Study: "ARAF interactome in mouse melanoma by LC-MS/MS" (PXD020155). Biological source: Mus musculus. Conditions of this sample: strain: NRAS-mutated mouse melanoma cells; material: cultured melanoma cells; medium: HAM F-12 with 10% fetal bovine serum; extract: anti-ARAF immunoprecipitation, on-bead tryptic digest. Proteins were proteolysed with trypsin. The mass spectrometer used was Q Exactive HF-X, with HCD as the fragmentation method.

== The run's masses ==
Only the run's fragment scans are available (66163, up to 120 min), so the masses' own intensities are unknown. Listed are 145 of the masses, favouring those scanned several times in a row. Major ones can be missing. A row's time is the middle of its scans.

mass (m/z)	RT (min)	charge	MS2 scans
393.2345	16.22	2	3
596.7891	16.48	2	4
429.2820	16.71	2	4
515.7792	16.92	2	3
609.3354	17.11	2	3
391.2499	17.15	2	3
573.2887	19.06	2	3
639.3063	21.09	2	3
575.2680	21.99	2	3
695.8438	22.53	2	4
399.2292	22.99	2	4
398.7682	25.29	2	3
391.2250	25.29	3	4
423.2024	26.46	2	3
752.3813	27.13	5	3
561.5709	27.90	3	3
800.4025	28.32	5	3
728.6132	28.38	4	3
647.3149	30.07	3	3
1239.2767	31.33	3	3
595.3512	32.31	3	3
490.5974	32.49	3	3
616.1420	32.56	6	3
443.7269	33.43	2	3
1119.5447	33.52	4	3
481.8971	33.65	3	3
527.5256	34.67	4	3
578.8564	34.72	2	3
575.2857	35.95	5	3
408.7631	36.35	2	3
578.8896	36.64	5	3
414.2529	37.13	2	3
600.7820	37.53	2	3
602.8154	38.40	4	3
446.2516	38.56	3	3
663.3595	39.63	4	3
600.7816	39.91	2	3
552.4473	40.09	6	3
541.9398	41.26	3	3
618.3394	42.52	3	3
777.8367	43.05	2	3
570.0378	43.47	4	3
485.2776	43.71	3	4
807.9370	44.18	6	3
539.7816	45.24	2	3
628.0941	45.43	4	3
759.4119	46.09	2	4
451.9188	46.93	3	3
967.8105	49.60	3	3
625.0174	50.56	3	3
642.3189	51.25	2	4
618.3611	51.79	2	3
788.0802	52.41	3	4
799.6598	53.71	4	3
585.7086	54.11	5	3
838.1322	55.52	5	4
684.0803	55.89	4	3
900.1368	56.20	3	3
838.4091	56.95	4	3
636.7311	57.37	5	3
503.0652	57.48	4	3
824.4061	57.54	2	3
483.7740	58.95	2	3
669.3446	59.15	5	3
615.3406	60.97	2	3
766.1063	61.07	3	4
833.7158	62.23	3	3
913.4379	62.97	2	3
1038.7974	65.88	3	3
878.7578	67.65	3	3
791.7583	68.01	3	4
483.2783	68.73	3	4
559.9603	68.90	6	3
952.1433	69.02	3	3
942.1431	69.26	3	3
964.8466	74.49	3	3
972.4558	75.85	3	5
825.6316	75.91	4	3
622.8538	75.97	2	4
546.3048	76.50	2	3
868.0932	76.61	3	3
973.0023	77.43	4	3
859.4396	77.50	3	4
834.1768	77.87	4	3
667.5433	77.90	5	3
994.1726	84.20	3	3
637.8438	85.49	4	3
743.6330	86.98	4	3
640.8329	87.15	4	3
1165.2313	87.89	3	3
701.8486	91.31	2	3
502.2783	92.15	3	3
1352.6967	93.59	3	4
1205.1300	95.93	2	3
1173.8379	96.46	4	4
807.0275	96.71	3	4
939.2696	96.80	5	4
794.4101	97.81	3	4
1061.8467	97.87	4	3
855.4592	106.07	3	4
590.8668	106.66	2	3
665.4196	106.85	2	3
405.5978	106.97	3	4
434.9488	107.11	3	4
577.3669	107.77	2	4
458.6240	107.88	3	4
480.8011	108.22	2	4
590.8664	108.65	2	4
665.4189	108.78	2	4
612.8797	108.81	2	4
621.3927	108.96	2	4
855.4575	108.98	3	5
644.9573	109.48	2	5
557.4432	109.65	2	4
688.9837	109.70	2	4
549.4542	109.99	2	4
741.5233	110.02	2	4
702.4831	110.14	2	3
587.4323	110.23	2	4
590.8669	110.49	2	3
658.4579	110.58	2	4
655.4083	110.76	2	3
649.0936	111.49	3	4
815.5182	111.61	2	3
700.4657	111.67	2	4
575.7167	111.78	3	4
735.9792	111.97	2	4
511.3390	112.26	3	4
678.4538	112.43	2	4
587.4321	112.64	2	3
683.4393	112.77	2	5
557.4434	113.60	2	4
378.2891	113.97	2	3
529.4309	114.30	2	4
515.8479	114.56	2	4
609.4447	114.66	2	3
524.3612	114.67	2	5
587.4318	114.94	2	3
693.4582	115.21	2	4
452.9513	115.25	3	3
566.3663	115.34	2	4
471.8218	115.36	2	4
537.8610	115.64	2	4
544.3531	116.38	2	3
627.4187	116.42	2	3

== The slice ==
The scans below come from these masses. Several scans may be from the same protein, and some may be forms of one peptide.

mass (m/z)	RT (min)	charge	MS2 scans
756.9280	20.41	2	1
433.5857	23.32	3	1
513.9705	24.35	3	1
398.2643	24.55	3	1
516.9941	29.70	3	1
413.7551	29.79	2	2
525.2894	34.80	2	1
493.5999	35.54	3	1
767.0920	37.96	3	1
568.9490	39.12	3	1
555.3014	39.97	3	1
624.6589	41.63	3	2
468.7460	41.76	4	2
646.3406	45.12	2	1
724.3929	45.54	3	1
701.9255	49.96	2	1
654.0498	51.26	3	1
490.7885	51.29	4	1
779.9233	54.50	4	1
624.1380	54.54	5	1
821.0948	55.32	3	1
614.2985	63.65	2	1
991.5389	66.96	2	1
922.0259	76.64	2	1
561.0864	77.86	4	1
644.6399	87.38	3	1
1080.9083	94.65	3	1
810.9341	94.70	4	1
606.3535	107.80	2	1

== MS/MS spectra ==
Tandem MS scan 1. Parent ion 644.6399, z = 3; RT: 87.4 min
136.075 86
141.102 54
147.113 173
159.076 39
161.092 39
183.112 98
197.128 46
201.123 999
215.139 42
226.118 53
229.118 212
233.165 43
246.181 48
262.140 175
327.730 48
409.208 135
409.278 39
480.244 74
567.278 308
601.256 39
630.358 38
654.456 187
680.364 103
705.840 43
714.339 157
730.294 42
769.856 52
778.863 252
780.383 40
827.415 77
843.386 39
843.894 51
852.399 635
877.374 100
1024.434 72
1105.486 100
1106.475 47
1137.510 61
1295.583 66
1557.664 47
Explained peaks: 147.113 is y1, 262.140 is y2, 409.208 is y3, 480.244 is y4, 567.278 is y5, 680.364 is y6, 714.339 is y12++, 778.863 is y13++, 852.399 is y14++, 229.118 is b2, 1105.486 is b9, 769.856 is y13-H2O++, 843.386 is y14-H2O++, 843.894 is y14-NH3++, 201.123 is a2, 159.076 is SA internal
Potential peptides:
#1 DLFEERGEEFLSAFDK (confidence 99%)
Protein: Proline-rich coiled-coil 2B (Prrc2b, F8WHT3)

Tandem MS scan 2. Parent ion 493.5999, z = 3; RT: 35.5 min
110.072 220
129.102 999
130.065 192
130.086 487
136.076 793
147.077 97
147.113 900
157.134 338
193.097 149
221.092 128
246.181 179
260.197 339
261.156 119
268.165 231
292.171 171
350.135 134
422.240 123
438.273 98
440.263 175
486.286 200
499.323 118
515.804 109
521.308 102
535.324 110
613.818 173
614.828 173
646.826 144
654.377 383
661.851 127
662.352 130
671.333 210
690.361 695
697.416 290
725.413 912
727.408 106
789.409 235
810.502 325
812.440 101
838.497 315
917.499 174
Explained peaks: 147.113 is y1, 789.409 is y6, 917.499 is y7, 661.851 is y10++, 690.361 is y11++, 130.086 is y1-NH3, 129.102 is a2, 193.097 is GY-CO internal, 221.092 is GY internal, 350.135 is GYE internal, 136.076 is Y immonium, 662.352 is y10++ M+1
Potential peptides:
#1 VGYELKDEIERK (confidence 99%)
Protein: U4/U6 small nuclear ribonucleoprotein Prp31 (Prpf31, Q8CCF0)

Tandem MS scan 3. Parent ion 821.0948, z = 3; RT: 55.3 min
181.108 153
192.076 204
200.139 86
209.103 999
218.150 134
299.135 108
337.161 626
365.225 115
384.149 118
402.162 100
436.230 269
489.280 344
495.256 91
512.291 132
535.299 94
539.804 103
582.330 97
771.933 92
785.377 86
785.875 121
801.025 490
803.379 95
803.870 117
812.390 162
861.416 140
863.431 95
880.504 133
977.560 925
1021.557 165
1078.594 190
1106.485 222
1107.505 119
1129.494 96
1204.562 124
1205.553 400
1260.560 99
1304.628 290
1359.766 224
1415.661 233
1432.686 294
Explained peaks: 582.330 is y5, 880.504 is y8, 977.560 is y9, 489.280 is y9++, 1078.594 is y10, 539.804 is y10++, 1359.766 is y13, 1021.557 is y20++, 402.162 is b5-H2O, 299.135 is PNS internal, 495.256 is PNSPV internal
Potential peptides:
#1 GSSSTPNSPVTSPALTPGQINAHLK (confidence 90%)
Protein: Inactive tyrosine-protein kinase PEAK1 (Peak1, Q69Z38)
Probable second peptide in the scan: AHQVVEDGYEFFAK (2+), giving 209.103 is b2, 218.150 is y2, 337.161 is b3, 436.230 is b4, 535.299 is b5, 861.416 is y7

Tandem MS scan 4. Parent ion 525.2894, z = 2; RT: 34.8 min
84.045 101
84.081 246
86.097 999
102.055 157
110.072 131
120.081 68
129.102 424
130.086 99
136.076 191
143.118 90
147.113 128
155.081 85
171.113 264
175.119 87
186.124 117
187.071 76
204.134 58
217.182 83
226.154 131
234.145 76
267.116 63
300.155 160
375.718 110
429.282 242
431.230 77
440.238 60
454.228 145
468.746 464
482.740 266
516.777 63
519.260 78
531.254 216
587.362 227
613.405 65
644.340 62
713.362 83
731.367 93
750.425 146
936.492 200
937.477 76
Explained peaks: 147.113 is y1, 587.362 is y5, 750.425 is y6, 375.718 is y6++, 440.238 is y7++, 936.492 is y8, 468.746 is y8++, 171.113 is b2, 300.155 is b3, 129.102 is y1-H2O, 130.086 is y1-NH3, 431.230 is y7-H2O++, 143.118 is a2, 516.777 is prec-NH3++, 187.071 is GE internal, 84.045 is E-H2O immonium, 84.081 is K-NH3 immonium, 86.097 is L/I immonium, 102.055 is E immonium, 136.076 is Y immonium
Potential peptides:
#1 IGEYGLRNK (confidence 99%)
Protein: Small ribosomal subunit protein uS4 (Rps9, Q6ZWN5)

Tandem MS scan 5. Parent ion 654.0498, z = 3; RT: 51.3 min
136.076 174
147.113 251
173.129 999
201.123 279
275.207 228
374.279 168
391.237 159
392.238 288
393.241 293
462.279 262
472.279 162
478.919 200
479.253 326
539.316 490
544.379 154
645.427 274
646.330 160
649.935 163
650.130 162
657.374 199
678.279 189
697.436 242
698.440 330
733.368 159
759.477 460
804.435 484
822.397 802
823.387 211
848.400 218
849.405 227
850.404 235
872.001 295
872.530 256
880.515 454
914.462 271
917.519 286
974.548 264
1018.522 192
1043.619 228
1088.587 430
Explained peaks: 147.113 is y1, 275.207 is y2, 374.279 is y3, 544.379 is y5, 645.427 is y6, 759.477 is y7, 1043.619 is y10, 880.515 is y16++, 201.123 is b2, 657.374 is b6, 804.435 is b7, 917.519 is b8, 974.548 is b9, 1088.587 is b10, 872.001 is y16-NH3++, 479.253 is b9-NH3++, 173.129 is a2
Potential peptides:
#1 SINSRVFIGNLNTAVVKK (confidence 99%)
Protein: RNA-binding protein Raly (Raly, Q64012)

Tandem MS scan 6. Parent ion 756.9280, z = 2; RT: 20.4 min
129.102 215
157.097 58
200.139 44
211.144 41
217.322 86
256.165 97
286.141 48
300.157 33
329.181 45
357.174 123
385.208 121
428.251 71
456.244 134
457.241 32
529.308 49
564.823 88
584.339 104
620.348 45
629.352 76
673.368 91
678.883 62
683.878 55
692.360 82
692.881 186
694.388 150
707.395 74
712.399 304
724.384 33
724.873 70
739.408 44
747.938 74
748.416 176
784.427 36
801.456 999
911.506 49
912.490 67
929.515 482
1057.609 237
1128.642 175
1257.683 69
Explained peaks: nothing assigned
Potential peptides: no peptide assigned

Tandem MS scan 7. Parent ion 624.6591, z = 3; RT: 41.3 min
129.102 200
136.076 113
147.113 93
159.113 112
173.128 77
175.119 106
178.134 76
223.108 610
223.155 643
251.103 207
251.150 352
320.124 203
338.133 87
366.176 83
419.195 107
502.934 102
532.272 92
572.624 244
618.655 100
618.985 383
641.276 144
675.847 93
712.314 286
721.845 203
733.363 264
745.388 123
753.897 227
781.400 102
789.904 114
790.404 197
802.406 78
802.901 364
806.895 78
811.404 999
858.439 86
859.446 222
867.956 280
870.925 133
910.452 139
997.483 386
Explained peaks: 175.119 is y1, 753.897 is y14++, 502.934 is y14+++, 811.404 is y15++, 867.956 is y16++, 251.150 is b2, 366.176 is b3, 745.388 is y14-NH3++, 802.901 is y15-NH3++, 859.446 is y16-NH3++, 223.155 is a2, 618.655 is prec-H2O+++, 618.985 is prec-NH3+++, 136.076 is Y immonium
Potential peptides:
#1 HIDFSLRSPYGGGRPGR (confidence 90%)
Protein: Small ribosomal subunit protein uS4 (Rps9, Q6ZWN5)
Probable second peptide in the scan: SYSVVASEYDK (2+), giving 147.113 is y1, 251.103 is b2, 338.133 is b3, 641.276 is y5, 712.314 is y6, 910.452 is y8, 997.483 is y9

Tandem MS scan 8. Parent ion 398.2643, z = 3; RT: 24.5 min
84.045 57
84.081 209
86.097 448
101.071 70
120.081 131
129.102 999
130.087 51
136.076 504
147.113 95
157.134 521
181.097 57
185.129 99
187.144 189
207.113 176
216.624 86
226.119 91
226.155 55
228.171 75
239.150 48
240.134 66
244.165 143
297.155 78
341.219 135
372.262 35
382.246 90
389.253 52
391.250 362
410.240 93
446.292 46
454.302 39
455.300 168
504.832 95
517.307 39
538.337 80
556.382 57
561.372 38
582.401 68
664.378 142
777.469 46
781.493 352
Explained peaks: 147.113 is y1, 244.165 is y2, 372.262 is y3, 556.382 is y5, 781.493 is y7, 391.250 is y7++, 455.300 is y8++, 504.832 is y9++, 561.372 is y10++, 185.129 is b2, 129.102 is y1-H2O, 130.087 is y1-NH3, 226.155 is y2-H2O, 157.134 is a2, 297.155 is PQA internal, 410.240 is PQAI internal, 538.337 is PQAIK internal, 84.045 is Q-NH3 immonium, 84.081 is K-NH3 immonium, 86.097 is L/I immonium, 101.071 is Q immonium
Potential peptides:
#1 ALVKPQAIKPK (confidence 99%)
Protein: Large ribosomal subunit protein eL29 (Rpl29, P47915)

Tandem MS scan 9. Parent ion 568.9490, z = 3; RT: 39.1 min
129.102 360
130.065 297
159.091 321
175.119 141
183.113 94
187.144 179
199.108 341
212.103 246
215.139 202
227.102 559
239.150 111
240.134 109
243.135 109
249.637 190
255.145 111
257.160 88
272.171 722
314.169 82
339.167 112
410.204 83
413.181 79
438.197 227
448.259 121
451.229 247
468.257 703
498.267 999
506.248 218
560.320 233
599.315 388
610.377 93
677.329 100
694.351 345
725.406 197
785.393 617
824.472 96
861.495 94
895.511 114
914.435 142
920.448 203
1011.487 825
Explained peaks: 175.119 is y1, 272.171 is y2, 498.267 is y4, 249.637 is y4++, 599.315 is y5, 785.393 is y6, 914.435 is y7, 1011.487 is y8, 506.248 is y8++, 257.160 is b2, 468.257 is b4, 694.351 is b6, 920.448 is b8, 255.145 is y2-NH3, 239.150 is b2-H2O, 240.134 is b2-NH3, 451.229 is b4-NH3, 677.329 is b6-NH3, 339.167 is b6-NH3++, 199.108 is TP internal, 212.103 is PN internal, 227.102 is PE internal, 413.181 is PEW internal, 438.197 is PNPE internal, 159.091 is W immonium
Potential peptides:
#1 KQPNPEPEWTPEPR (confidence 99%)
Protein: Proline-rich coiled-coil 2B (Prrc2b, F8WHT3)

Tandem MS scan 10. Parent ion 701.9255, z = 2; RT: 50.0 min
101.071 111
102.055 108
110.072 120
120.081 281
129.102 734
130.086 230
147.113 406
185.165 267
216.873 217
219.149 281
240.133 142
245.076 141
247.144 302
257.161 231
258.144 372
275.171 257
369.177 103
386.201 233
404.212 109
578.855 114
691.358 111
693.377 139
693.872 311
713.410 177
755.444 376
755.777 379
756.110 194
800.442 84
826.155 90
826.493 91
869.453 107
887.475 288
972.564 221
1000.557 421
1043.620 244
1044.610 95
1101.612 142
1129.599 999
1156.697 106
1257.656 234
Against scan 5, the neutral mass is about 557.29 Da lighter. Shared peaks include that scan's y1 and y10. Shifted by that mass: that scan's b7 to 247.144 (b2 here).
Explained peaks: 147.113 is y1, 1043.620 is y10, 1156.697 is y11, 578.855 is y11++, 247.144 is b2, 129.102 is y1-H2O, 130.086 is y1-NH3, 219.149 is a2, 386.201 is NTAV internal, 120.081 is F immonium
Potential peptides:
#1 VFIGNLNTAVVKK (confidence 90%)
Protein: RNA-binding protein Raly (Raly, Q64012)
Probable second peptide in the scan: SAWRVISSIEQK (2+), giving 275.171 is y2, 404.212 is y3, 691.358 is y6, 713.410 is b6, 800.442 is b7, 887.475 is b8, 1000.557 is b9, 1129.599 is b10, 1257.656 is b11

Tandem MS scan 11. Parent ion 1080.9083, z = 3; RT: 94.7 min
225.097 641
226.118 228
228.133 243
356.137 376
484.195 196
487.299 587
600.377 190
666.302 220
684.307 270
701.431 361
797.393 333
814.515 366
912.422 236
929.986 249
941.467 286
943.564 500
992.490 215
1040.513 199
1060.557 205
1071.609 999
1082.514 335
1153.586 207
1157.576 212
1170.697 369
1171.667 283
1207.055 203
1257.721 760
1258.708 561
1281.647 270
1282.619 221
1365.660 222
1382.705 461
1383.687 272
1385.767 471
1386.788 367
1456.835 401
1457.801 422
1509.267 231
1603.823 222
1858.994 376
Explained peaks: 487.299 is y4, 600.377 is y5, 701.431 is y6, 814.515 is y7, 943.564 is y8, 1071.609 is y9, 1170.697 is y10, 1257.721 is y11, 1385.767 is y12, 1456.835 is y13, 1858.994 is y17, 929.986 is y17++, 225.097 is b2, 356.137 is b3, 484.195 is b4, 684.307 is b6, 797.393 is b7, 912.422 is b8, 1040.513 is b9, 1153.586 is b10, 1281.647 is b11, 1382.705 is b12, 992.490 is b18++, 666.302 is b6-H2O, 1365.660 is b12-NH3, 228.133 is VQ internal
Potential peptides:
#1 SHMQSIIDKLQTPASFAQSVQELTIALQR (confidence 99%)
Protein: Roquin-1 (Rc3h1, Q4VGL6)

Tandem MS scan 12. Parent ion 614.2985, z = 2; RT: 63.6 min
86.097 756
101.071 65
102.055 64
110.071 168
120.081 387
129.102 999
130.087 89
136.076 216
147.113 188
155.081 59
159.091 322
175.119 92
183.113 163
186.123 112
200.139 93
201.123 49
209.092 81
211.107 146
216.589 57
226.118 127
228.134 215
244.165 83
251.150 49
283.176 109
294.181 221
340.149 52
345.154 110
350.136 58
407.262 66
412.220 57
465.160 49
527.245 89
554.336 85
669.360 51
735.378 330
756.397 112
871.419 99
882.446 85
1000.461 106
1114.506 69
Explained peaks: 147.113 is y1, 294.181 is y2, 407.262 is y3, 554.336 is y4, 669.360 is y5, 756.397 is y6, 871.419 is y7, 1000.461 is y8, 1114.506 is y9, 228.134 is b2, 129.102 is y1-H2O, 130.087 is y1-NH3, 211.107 is b2-NH3, 340.149 is b3-NH3, 200.139 is a2, 350.136 is SDF internal, 465.160 is DSDF internal, 86.097 is L/I immonium, 102.055 is E immonium, 120.081 is F immonium
Potential peptides:
#1 LNEDSDFIFK (confidence 99%)
Protein: Myocyte-specific enhancer factor 2A (Mef2a, Q60929)

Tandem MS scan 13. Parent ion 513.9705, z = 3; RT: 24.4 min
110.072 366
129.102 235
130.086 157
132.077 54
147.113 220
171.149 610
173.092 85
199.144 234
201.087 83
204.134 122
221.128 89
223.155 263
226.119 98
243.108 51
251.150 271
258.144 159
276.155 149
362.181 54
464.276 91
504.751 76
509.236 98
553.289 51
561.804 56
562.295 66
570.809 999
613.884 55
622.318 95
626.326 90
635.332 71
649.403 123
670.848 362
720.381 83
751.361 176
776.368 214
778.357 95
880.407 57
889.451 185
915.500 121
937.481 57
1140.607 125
Explained peaks: 147.113 is y1, 613.884 is y11++, 649.403 is y12++, 243.108 is b2, 129.102 is y1-H2O, 130.086 is y1-NH3
Potential peptides:
#1 NQAVKERAQGVVLK (confidence 60%)
#2 other (confidence 40%)
Protein: Actin-related protein 2/3 complex subunit 5-like protein (Arpc5l, Q9D898), if the peptide is right
Probable second peptide in the scan: HLEELEEK (2+), giving 251.150 is b2, 276.155 is y2, 509.236 is b4, 622.318 is b5, 751.361 is b6, 776.368 is y6, 880.407 is b7, 889.451 is y7

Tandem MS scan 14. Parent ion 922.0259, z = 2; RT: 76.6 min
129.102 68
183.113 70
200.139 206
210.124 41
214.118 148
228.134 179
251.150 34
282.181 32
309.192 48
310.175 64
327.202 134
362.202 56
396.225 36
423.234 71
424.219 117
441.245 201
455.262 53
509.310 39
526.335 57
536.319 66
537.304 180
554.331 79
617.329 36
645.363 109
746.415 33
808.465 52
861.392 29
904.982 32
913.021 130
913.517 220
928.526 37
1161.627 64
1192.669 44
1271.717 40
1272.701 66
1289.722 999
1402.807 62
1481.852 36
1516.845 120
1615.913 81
Explained peaks: 362.202 is y3, 746.415 is y6, 1192.669 is y10, 1289.722 is y11, 645.363 is y11++, 1402.807 is y12, 1516.845 is y13, 1615.913 is y14, 808.465 is y14++, 228.134 is b2, 327.202 is b3, 441.245 is b4, 554.331 is b5, 1481.852 is b13, 129.102 is y1-H2O, 1271.717 is y11-H2O, 1272.701 is y11-NH3, 210.124 is b2-H2O, 309.192 is b3-H2O, 310.175 is b3-NH3, 423.234 is b4-H2O, 424.219 is b4-NH3, 536.319 is b5-H2O, 537.304 is b5-NH3, 200.139 is a2, 526.335 is a5, 913.021 is prec-H2O++, 913.517 is prec-NH3++, 214.118 is VN internal
Potential peptides:
#1 QVVNIPSFIVRLDSQK (confidence 90%)
Protein: Small ribosomal subunit protein uS4 (Rps9, Q6ZWN5)

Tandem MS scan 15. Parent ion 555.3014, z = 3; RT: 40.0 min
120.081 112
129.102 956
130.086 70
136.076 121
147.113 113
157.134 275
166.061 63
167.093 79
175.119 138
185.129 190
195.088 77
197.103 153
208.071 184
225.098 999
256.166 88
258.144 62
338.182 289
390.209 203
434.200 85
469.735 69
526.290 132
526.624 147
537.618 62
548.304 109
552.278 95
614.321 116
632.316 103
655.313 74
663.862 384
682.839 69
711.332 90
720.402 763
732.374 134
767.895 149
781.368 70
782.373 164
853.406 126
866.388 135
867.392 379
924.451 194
Explained peaks: 175.119 is y1, 390.209 is y3, 614.321 is y10++, 663.862 is y11++, 720.402 is y12++, 526.290 is y13+++, 225.098 is b2, 338.182 is b3, 552.278 is b5, 548.304 is y9-NH3++, 197.103 is a2, 526.624 is y13+++ M+1
Potential peptides:
#1 SHLVDPQILRDQSR (confidence 90%)
Protein: Inactive tyrosine-protein kinase PEAK1 (Peak1, Q69Z38)

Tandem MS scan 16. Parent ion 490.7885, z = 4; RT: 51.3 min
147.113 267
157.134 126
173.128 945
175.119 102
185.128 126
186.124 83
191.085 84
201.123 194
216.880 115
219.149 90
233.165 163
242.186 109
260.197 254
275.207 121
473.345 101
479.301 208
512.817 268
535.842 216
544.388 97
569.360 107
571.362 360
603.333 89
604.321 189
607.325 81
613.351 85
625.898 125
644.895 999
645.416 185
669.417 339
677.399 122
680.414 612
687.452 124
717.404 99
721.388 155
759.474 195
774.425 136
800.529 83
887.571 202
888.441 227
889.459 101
The same neutral mass as scan 5, at another charge and at about the same time. Shared peaks include that scan's b2, y1, y2, y5 and y7.
Explained peaks: 147.113 is y1, 275.207 is y2, 473.345 is y4, 544.388 is y5, 759.474 is y7, 201.123 is b2, 173.128 is a2
Potential peptides:
#1 SINSRVFIGNLNTAVVKK (confidence 90%)
Protein: RNA-binding protein Raly (Raly, Q64012)

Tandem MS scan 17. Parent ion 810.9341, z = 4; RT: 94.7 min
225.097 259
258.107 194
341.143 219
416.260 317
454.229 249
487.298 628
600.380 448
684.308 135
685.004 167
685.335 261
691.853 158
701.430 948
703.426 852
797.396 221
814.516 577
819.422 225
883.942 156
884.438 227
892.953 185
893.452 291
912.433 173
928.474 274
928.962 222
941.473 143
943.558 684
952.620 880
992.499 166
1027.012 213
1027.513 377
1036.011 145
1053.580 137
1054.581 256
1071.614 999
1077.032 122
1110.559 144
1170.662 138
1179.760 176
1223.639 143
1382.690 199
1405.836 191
Same neutral mass as scan 11, in a different charge state and at about the same time. Recurring here: scan 11's b12, b18++, y4, y5, y6, y7, y8 and y9.
Explained peaks: 416.260 is y3, 487.298 is y4, 600.380 is y5, 701.430 is y6, 814.516 is y7, 943.558 is y8, 1071.614 is y9, 1170.662 is y10, 225.097 is b2, 684.308 is b6, 797.396 is b7, 912.433 is b8, 1382.690 is b12, 691.853 is b12++, 819.422 is b15++, 892.953 is b16++, 928.474 is b17++, 992.499 is b18++, 1036.011 is b19++, 1054.581 is y9-NH3, 883.942 is b16-H2O++, 884.438 is b16-NH3++, 1027.012 is b19-H2O++, 1027.513 is b19-NH3++, 1077.032 is b20-NH3++, 258.107 is QE internal, 893.452 is b16++ M+1
Potential peptides:
#1 SHMQSIIDKLQTPASFAQSVQELTIALQR (confidence 99%)
Protein: Roquin-1 (Rc3h1, Q4VGL6)

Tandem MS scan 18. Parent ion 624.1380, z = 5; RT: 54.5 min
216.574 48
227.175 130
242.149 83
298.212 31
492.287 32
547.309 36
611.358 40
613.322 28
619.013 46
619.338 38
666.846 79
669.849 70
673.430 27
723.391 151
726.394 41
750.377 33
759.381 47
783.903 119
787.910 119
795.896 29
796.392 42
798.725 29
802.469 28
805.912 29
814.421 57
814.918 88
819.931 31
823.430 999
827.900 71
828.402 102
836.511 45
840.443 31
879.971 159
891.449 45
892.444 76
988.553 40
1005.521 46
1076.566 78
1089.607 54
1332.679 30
Explained peaks: 611.358 is y5, 836.511 is y7, 547.309 is y10++, 669.849 is y12++, 726.394 is y13++, 783.903 is y14++, 840.443 is y15++, 242.149 is b3, 1076.566 is b22++
Potential peptides:
#1 AAVLGENGRVLAGQTLDINMAGEPKPNRPK (confidence 90%)
Protein: RNA-binding protein Raly (Raly, Q64012)

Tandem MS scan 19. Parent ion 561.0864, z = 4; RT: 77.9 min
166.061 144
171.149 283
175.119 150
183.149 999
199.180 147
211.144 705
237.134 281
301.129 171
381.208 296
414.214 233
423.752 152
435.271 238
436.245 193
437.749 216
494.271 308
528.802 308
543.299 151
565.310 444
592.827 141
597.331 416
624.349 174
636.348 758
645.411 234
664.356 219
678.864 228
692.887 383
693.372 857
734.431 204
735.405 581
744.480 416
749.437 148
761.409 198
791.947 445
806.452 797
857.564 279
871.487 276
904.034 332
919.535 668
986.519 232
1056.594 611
Explained peaks: 734.431 is y6, 871.487 is y7, 436.245 is y7++, 986.519 is y8, 543.299 is y9++, 592.827 is y10++, 636.348 is y11++, 692.887 is y12++, 749.437 is y13++, 904.034 is y16++, 435.271 is b4, 645.411 is b6, 744.480 is b7, 857.564 is b8, 171.149 is a2
Potential peptides:
#1 VVVHPLVLLSVVDHFNRIGK (confidence 99%)
Protein: 26S proteasome non-ATPase regulatory subunit 7 (Psmd7, P26516)

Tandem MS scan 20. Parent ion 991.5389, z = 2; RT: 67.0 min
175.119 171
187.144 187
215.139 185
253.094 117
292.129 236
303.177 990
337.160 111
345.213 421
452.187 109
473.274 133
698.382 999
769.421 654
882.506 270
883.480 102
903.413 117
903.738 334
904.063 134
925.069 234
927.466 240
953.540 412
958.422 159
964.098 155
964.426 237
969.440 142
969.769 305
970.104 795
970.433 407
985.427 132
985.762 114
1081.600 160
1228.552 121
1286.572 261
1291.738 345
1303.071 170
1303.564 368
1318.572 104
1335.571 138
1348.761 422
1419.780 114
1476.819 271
Explained peaks: 345.213 is y3, 473.274 is y5, 698.382 is y7, 769.421 is y8, 882.506 is y9, 953.540 is y10, 1081.600 is y11, 1291.738 is y13, 1348.761 is y14, 1476.819 is y16, 215.139 is b2, 187.144 is a2, 292.129 is YQ internal
Potential peptides:
#1 TLYQGAGPLQAIAPQGAPTK (confidence 99%)
Protein: Roquin-1 (Rc3h1, Q4VGL6)

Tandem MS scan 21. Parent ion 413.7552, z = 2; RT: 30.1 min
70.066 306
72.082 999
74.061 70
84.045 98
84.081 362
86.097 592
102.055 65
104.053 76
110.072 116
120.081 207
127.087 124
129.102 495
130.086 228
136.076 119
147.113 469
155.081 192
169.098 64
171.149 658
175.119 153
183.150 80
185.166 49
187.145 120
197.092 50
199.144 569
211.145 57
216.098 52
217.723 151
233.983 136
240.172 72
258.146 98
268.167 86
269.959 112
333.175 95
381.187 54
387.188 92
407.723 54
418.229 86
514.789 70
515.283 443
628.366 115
Explained peaks: 147.113 is y1, 418.229 is y4, 515.283 is y5, 258.146 is y5++, 628.366 is y6, 199.144 is b2, 129.102 is y1-H2O, 130.086 is y1-NH3, 171.149 is a2, 183.150 is IP-CO internal, 211.145 is IP internal, 70.066 is P immonium, 72.082 is V immonium, 84.081 is K-NH3 immonium, 86.097 is L/I immonium
Potential peptides:
#1 VVIPPSSK (confidence 95%)
Protein: Myocyte-specific enhancer factor 2A (Mef2a, Q60929)

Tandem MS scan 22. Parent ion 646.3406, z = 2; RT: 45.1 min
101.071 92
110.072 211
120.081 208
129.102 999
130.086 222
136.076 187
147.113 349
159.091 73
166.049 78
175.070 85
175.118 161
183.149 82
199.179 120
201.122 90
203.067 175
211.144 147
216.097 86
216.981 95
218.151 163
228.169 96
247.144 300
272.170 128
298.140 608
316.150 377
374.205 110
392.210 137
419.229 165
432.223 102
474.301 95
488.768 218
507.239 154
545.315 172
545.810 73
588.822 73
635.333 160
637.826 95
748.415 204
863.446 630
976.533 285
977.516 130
Explained peaks: 147.113 is y1, 218.151 is y2, 392.210 is y4, 507.239 is y5, 635.333 is y6, 748.415 is y7, 863.446 is y8, 432.223 is y8++, 976.533 is y9, 488.768 is y9++, 545.315 is y10++, 588.822 is y11++, 203.067 is b2, 316.150 is b3, 129.102 is y1-H2O, 130.086 is y1-NH3, 201.122 is y2-NH3, 374.205 is y4-H2O, 298.140 is b3-H2O, 175.070 is a2, 637.826 is prec-NH3++
Potential peptides:
#1 DSLIDLKDSSAK (confidence 99%)
Protein: THO complex subunit 2 (Thoc2, B1AZI6)

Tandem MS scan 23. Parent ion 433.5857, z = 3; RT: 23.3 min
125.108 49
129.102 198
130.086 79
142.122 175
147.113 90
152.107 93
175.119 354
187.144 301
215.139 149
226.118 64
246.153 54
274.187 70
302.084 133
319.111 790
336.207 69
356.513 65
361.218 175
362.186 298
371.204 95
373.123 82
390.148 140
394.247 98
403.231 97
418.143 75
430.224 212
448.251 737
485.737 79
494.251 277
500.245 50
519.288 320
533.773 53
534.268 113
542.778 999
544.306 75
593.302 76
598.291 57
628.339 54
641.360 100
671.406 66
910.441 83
Explained peaks: 147.113 is y1, 671.406 is y7, 336.207 is y7++, 371.204 is b3, 500.245 is b4, 628.339 is b5, 448.251 is b8++, 129.102 is y1-H2O, 130.086 is y1-NH3
Potential peptides:
#1 RVDEKPGLGTVK (confidence 90%)
Protein: Proline-rich coiled-coil 2B (Prrc2b, F8WHT3)

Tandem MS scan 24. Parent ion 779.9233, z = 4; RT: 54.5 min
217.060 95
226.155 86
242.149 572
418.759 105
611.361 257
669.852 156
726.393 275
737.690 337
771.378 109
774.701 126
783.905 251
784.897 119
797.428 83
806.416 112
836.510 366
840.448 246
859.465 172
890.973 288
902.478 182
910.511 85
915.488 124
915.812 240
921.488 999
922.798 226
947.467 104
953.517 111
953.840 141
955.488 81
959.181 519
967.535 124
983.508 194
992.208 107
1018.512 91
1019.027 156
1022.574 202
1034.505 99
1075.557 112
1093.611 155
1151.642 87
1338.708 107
The same neutral mass as scan 18, at another charge and at about the same time. Shared peaks include scan 18's b3, y5, y7, y12++, y13++, y14++ and y15++.
Explained peaks: 611.361 is y5, 836.510 is y7, 418.759 is y7++, 1022.574 is y9, 1093.611 is y10, 1338.708 is y12, 669.852 is y12++, 726.393 is y13++, 783.905 is y14++, 840.448 is y15++, 890.973 is y16++, 983.508 is y18++, 1019.027 is y19++, 1075.557 is y20++, 859.465 is y24+++, 902.478 is y25+++, 921.488 is y26+++, 959.181 is y27+++, 992.208 is y28+++, 242.149 is b3, 967.535 is b10, 1151.642 is b12, 226.155 is y2-H2O
Potential peptides:
#1 AAVLGENGRVLAGQTLDINMAGEPKPNRPK (confidence 99%)
Protein: RNA-binding protein Raly (Raly, Q64012)

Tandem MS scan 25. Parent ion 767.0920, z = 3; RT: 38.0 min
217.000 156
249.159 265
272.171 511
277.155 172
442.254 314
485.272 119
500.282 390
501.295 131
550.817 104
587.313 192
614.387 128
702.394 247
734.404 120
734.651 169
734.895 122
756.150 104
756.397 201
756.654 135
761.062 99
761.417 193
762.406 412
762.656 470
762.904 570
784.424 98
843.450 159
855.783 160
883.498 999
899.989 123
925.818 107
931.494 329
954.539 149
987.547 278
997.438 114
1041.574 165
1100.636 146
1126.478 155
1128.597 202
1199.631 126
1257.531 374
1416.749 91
Explained peaks: 500.282 is y5, 587.313 is y6, 883.498 is y9, 442.254 is y9++, 954.539 is y10, 1041.574 is y11, 1128.597 is y12, 1199.631 is y13, 843.450 is y18++, 899.989 is y19++, 501.295 is b5, 614.387 is b6, 987.547 is b10, 1100.636 is b11, 550.817 is b11++, 1416.749 is b15, 485.272 is b10-H2O++, 784.424 is b17-NH3++, 761.417 is prec-NH3+++
Potential peptides:
#1 KATSLLTQSGLASSAPAKSPGAQK (confidence 90%)
Protein: Ribosomal L1 domain-containing protein 1 (Rsl1d1, Q8BVY0)

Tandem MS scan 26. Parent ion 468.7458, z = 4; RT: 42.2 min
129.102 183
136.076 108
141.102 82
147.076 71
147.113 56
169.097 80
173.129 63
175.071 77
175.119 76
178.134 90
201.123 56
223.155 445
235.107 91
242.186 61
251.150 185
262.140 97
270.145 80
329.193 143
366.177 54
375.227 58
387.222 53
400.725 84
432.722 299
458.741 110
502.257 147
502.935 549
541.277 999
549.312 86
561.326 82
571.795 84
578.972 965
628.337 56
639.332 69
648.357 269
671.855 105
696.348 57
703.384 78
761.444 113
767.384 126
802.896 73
Same neutral mass as scan 7, in a different charge state. Recurring here: that scan's b2, b3, y1 and y14+++.
Explained peaks: 175.119 is y1, 329.193 is y3, 458.741 is y9++, 502.257 is y10++, 502.935 is y14+++, 541.277 is y15+++, 578.972 is y16+++, 251.150 is b2, 366.177 is b3, 639.332 is y7-NH3, 571.795 is y11-NH3++, 628.337 is y12-NH3++, 671.855 is y13-NH3++, 802.896 is y15-NH3++, 223.155 is a2, 173.129 is SL-CO internal, 201.123 is SL internal, 235.107 is FS internal, 136.076 is Y immonium
Potential peptides:
#1 HIDFSLRSPYGGGRPGR (confidence 90%)
Protein: Small ribosomal subunit protein uS4 (Rps9, Q6ZWN5)

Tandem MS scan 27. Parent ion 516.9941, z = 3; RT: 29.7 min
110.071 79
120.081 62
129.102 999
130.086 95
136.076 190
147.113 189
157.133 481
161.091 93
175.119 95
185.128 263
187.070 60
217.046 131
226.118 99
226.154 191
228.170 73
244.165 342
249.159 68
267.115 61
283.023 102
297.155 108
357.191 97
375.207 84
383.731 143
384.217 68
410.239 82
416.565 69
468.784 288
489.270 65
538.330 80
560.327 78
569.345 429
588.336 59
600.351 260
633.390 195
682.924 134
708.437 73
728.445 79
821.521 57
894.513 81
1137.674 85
Relative to scan 8, the neutral mass is about 356.19 Da heavier. The peaks in common include that scan's b2, y1 and y2. Moved by the same mass, divided by the ion's charge: scan 8's y3 to 728.445 (y6 here), y7 to 1137.674 (y10 here), y7++ to 569.345 (y10++ here), y8++ to 633.390 (y11++ here), y9++ to 682.924 (y12++ here).
Explained peaks: 147.113 is y1, 244.165 is y2, 375.207 is y3, 600.351 is y5, 728.445 is y6, 1137.674 is y10, 569.345 is y10++, 633.390 is y11++, 682.924 is y12++, 185.128 is b2, 708.437 is b7, 821.521 is b8, 129.102 is y1-H2O, 130.086 is y1-NH3, 226.154 is y2-H2O, 157.133 is a2, 226.118 is PQ internal, 228.170 is VK internal, 297.155 is PQA internal, 410.239 is PQAI internal, 538.330 is PQAIK internal
Potential peptides:
#1 ALVKPQAIKPKMPK (confidence 99%)
Protein: Large ribosomal subunit protein eL29 (Rpl29, P47915)

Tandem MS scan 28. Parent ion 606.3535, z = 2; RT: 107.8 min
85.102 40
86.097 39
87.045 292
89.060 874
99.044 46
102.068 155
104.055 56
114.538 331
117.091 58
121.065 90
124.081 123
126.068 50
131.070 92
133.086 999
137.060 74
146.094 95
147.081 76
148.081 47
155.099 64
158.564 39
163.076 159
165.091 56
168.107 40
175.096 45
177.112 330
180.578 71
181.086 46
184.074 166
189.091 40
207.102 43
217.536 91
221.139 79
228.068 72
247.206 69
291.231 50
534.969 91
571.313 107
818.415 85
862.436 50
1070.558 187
Explained peaks: nothing assigned
Potential peptides: unidentified

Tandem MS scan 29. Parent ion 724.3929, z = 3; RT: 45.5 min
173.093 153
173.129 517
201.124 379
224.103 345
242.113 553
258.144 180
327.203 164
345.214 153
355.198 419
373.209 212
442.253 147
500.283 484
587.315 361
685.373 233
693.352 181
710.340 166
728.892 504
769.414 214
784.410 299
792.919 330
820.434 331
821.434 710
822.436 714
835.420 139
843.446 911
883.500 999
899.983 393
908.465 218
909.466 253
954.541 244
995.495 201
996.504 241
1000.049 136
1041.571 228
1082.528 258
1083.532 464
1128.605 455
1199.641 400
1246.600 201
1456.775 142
Compared with scan 25, this peptide measures about 128.10 Da lighter. Shared peaks include scan 25's y9, y9++, y10, y11, y12, y13, y18++ and y19++.
Explained peaks: 500.283 is y5, 587.315 is y6, 883.500 is y9, 442.253 is y9++, 954.541 is y10, 1041.571 is y11, 1128.605 is y12, 1199.641 is y13, 685.373 is y15++, 728.892 is y16++, 843.446 is y18++, 899.983 is y19++, 1000.049 is y21++, 173.093 is b2, 373.209 is b4, 1456.775 is b16, 258.144 is y2-NH3, 769.414 is y8-NH3, 242.113 is b3-H2O, 355.198 is b4-H2O, 345.214 is a4, 173.129 is SL-CO internal, 201.124 is SL internal
Potential peptides:
#1 ATSLLTQSGLASSAPAKSPGAQK (confidence 99%)
Protein: Ribosomal L1 domain-containing protein 1 (Rsl1d1, Q8BVY0)

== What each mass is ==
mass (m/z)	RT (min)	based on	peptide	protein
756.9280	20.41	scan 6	unknown	-
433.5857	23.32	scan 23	RVDEKPGLGTVK	Prrc2b
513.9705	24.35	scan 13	NQAVKERAQGVVLK (uncertain)	Arpc5l, if the peptide is right
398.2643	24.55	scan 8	ALVKPQAIKPK	Rpl29
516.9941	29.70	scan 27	ALVKPQAIKPKMPK	Rpl29
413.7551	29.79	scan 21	VVIPPSSK	Mef2a
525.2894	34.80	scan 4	IGEYGLRNK	Rps9
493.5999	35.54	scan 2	VGYELKDEIERK	Prpf31
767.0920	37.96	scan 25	KATSLLTQSGLASSAPAKSPGAQK	Rsl1d1
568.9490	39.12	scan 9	KQPNPEPEWTPEPR	Prrc2b
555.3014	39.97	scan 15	SHLVDPQILRDQSR	Peak1
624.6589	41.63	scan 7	HIDFSLRSPYGGGRPGR	Rps9
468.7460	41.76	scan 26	HIDFSLRSPYGGGRPGR	Rps9
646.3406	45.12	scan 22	DSLIDLKDSSAK	Thoc2
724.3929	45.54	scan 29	ATSLLTQSGLASSAPAKSPGAQK	Rsl1d1
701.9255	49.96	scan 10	VFIGNLNTAVVKK	Raly
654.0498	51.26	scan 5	SINSRVFIGNLNTAVVKK	Raly
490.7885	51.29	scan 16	SINSRVFIGNLNTAVVKK	Raly
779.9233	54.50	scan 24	AAVLGENGRVLAGQTLDINMAGEPKPNRPK	Raly
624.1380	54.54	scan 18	AAVLGENGRVLAGQTLDINMAGEPKPNRPK	Raly
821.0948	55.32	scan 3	GSSSTPNSPVTSPALTPGQINAHLK	Peak1
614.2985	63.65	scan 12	LNEDSDFIFK	Mef2a
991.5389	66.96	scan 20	TLYQGAGPLQAIAPQGAPTK	Rc3h1
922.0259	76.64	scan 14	QVVNIPSFIVRLDSQK	Rps9
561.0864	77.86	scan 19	VVVHPLVLLSVVDHFNRIGK	Psmd7
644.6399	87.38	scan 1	DLFEERGEEFLSAFDK	Prrc2b
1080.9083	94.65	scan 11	SHMQSIIDKLQTPASFAQSVQELTIALQR	Rc3h1
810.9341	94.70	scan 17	SHMQSIIDKLQTPASFAQSVQELTIALQR	Rc3h1
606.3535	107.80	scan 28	unknown	-

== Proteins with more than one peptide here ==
- Scans 1, 9 and 23: 3 peptides of Proline-rich coiled-coil 2B (Prrc2b, F8WHT3). These scans cover residues 812-827, 927-940 and 2190-2201 of its 2230 residues.
- Scans 3 and 15: 2 peptides of Inactive tyrosine-protein kinase PEAK1 (Peak1, Q69Z38). These scans cover residues 497-521 and 1552-1565 of its 1735 residues.
- Scans 4, 7, 14 and 26: 3 peptides of Small ribosomal subunit protein uS4 (Rps9, Q6ZWN5). These scans cover residues 32-40 and 140-172 of its 194 residues.
- Scans 5, 10, 16, 18 and 24: 3 peptides of RNA-binding protein Raly (Raly, Q64012). These scans cover residues 18-35 and 70-99 of its 312 residues.
- Scans 8 and 27: 2 peptides of Large ribosomal subunit protein eL29 (Rpl29, P47915). These scans cover residues 74-87 of its 160 residues.
- Scans 11, 17 and 20: 2 peptides of Roquin-1 (Rc3h1, Q4VGL6). These scans cover residues 315-343 and 886-905 of its 1130 residues.
- Scans 12 and 21: 2 peptides of Myocyte-specific enhancer factor 2A (Mef2a, Q60929). These scans cover residues 118-127 and 273-280 of its 498 residues.
- Scans 25 and 29: 2 peptides of Ribosomal L1 domain-containing protein 1 (Rsl1d1, Q8BVY0). These scans cover residues 308-331 of its 452 residues.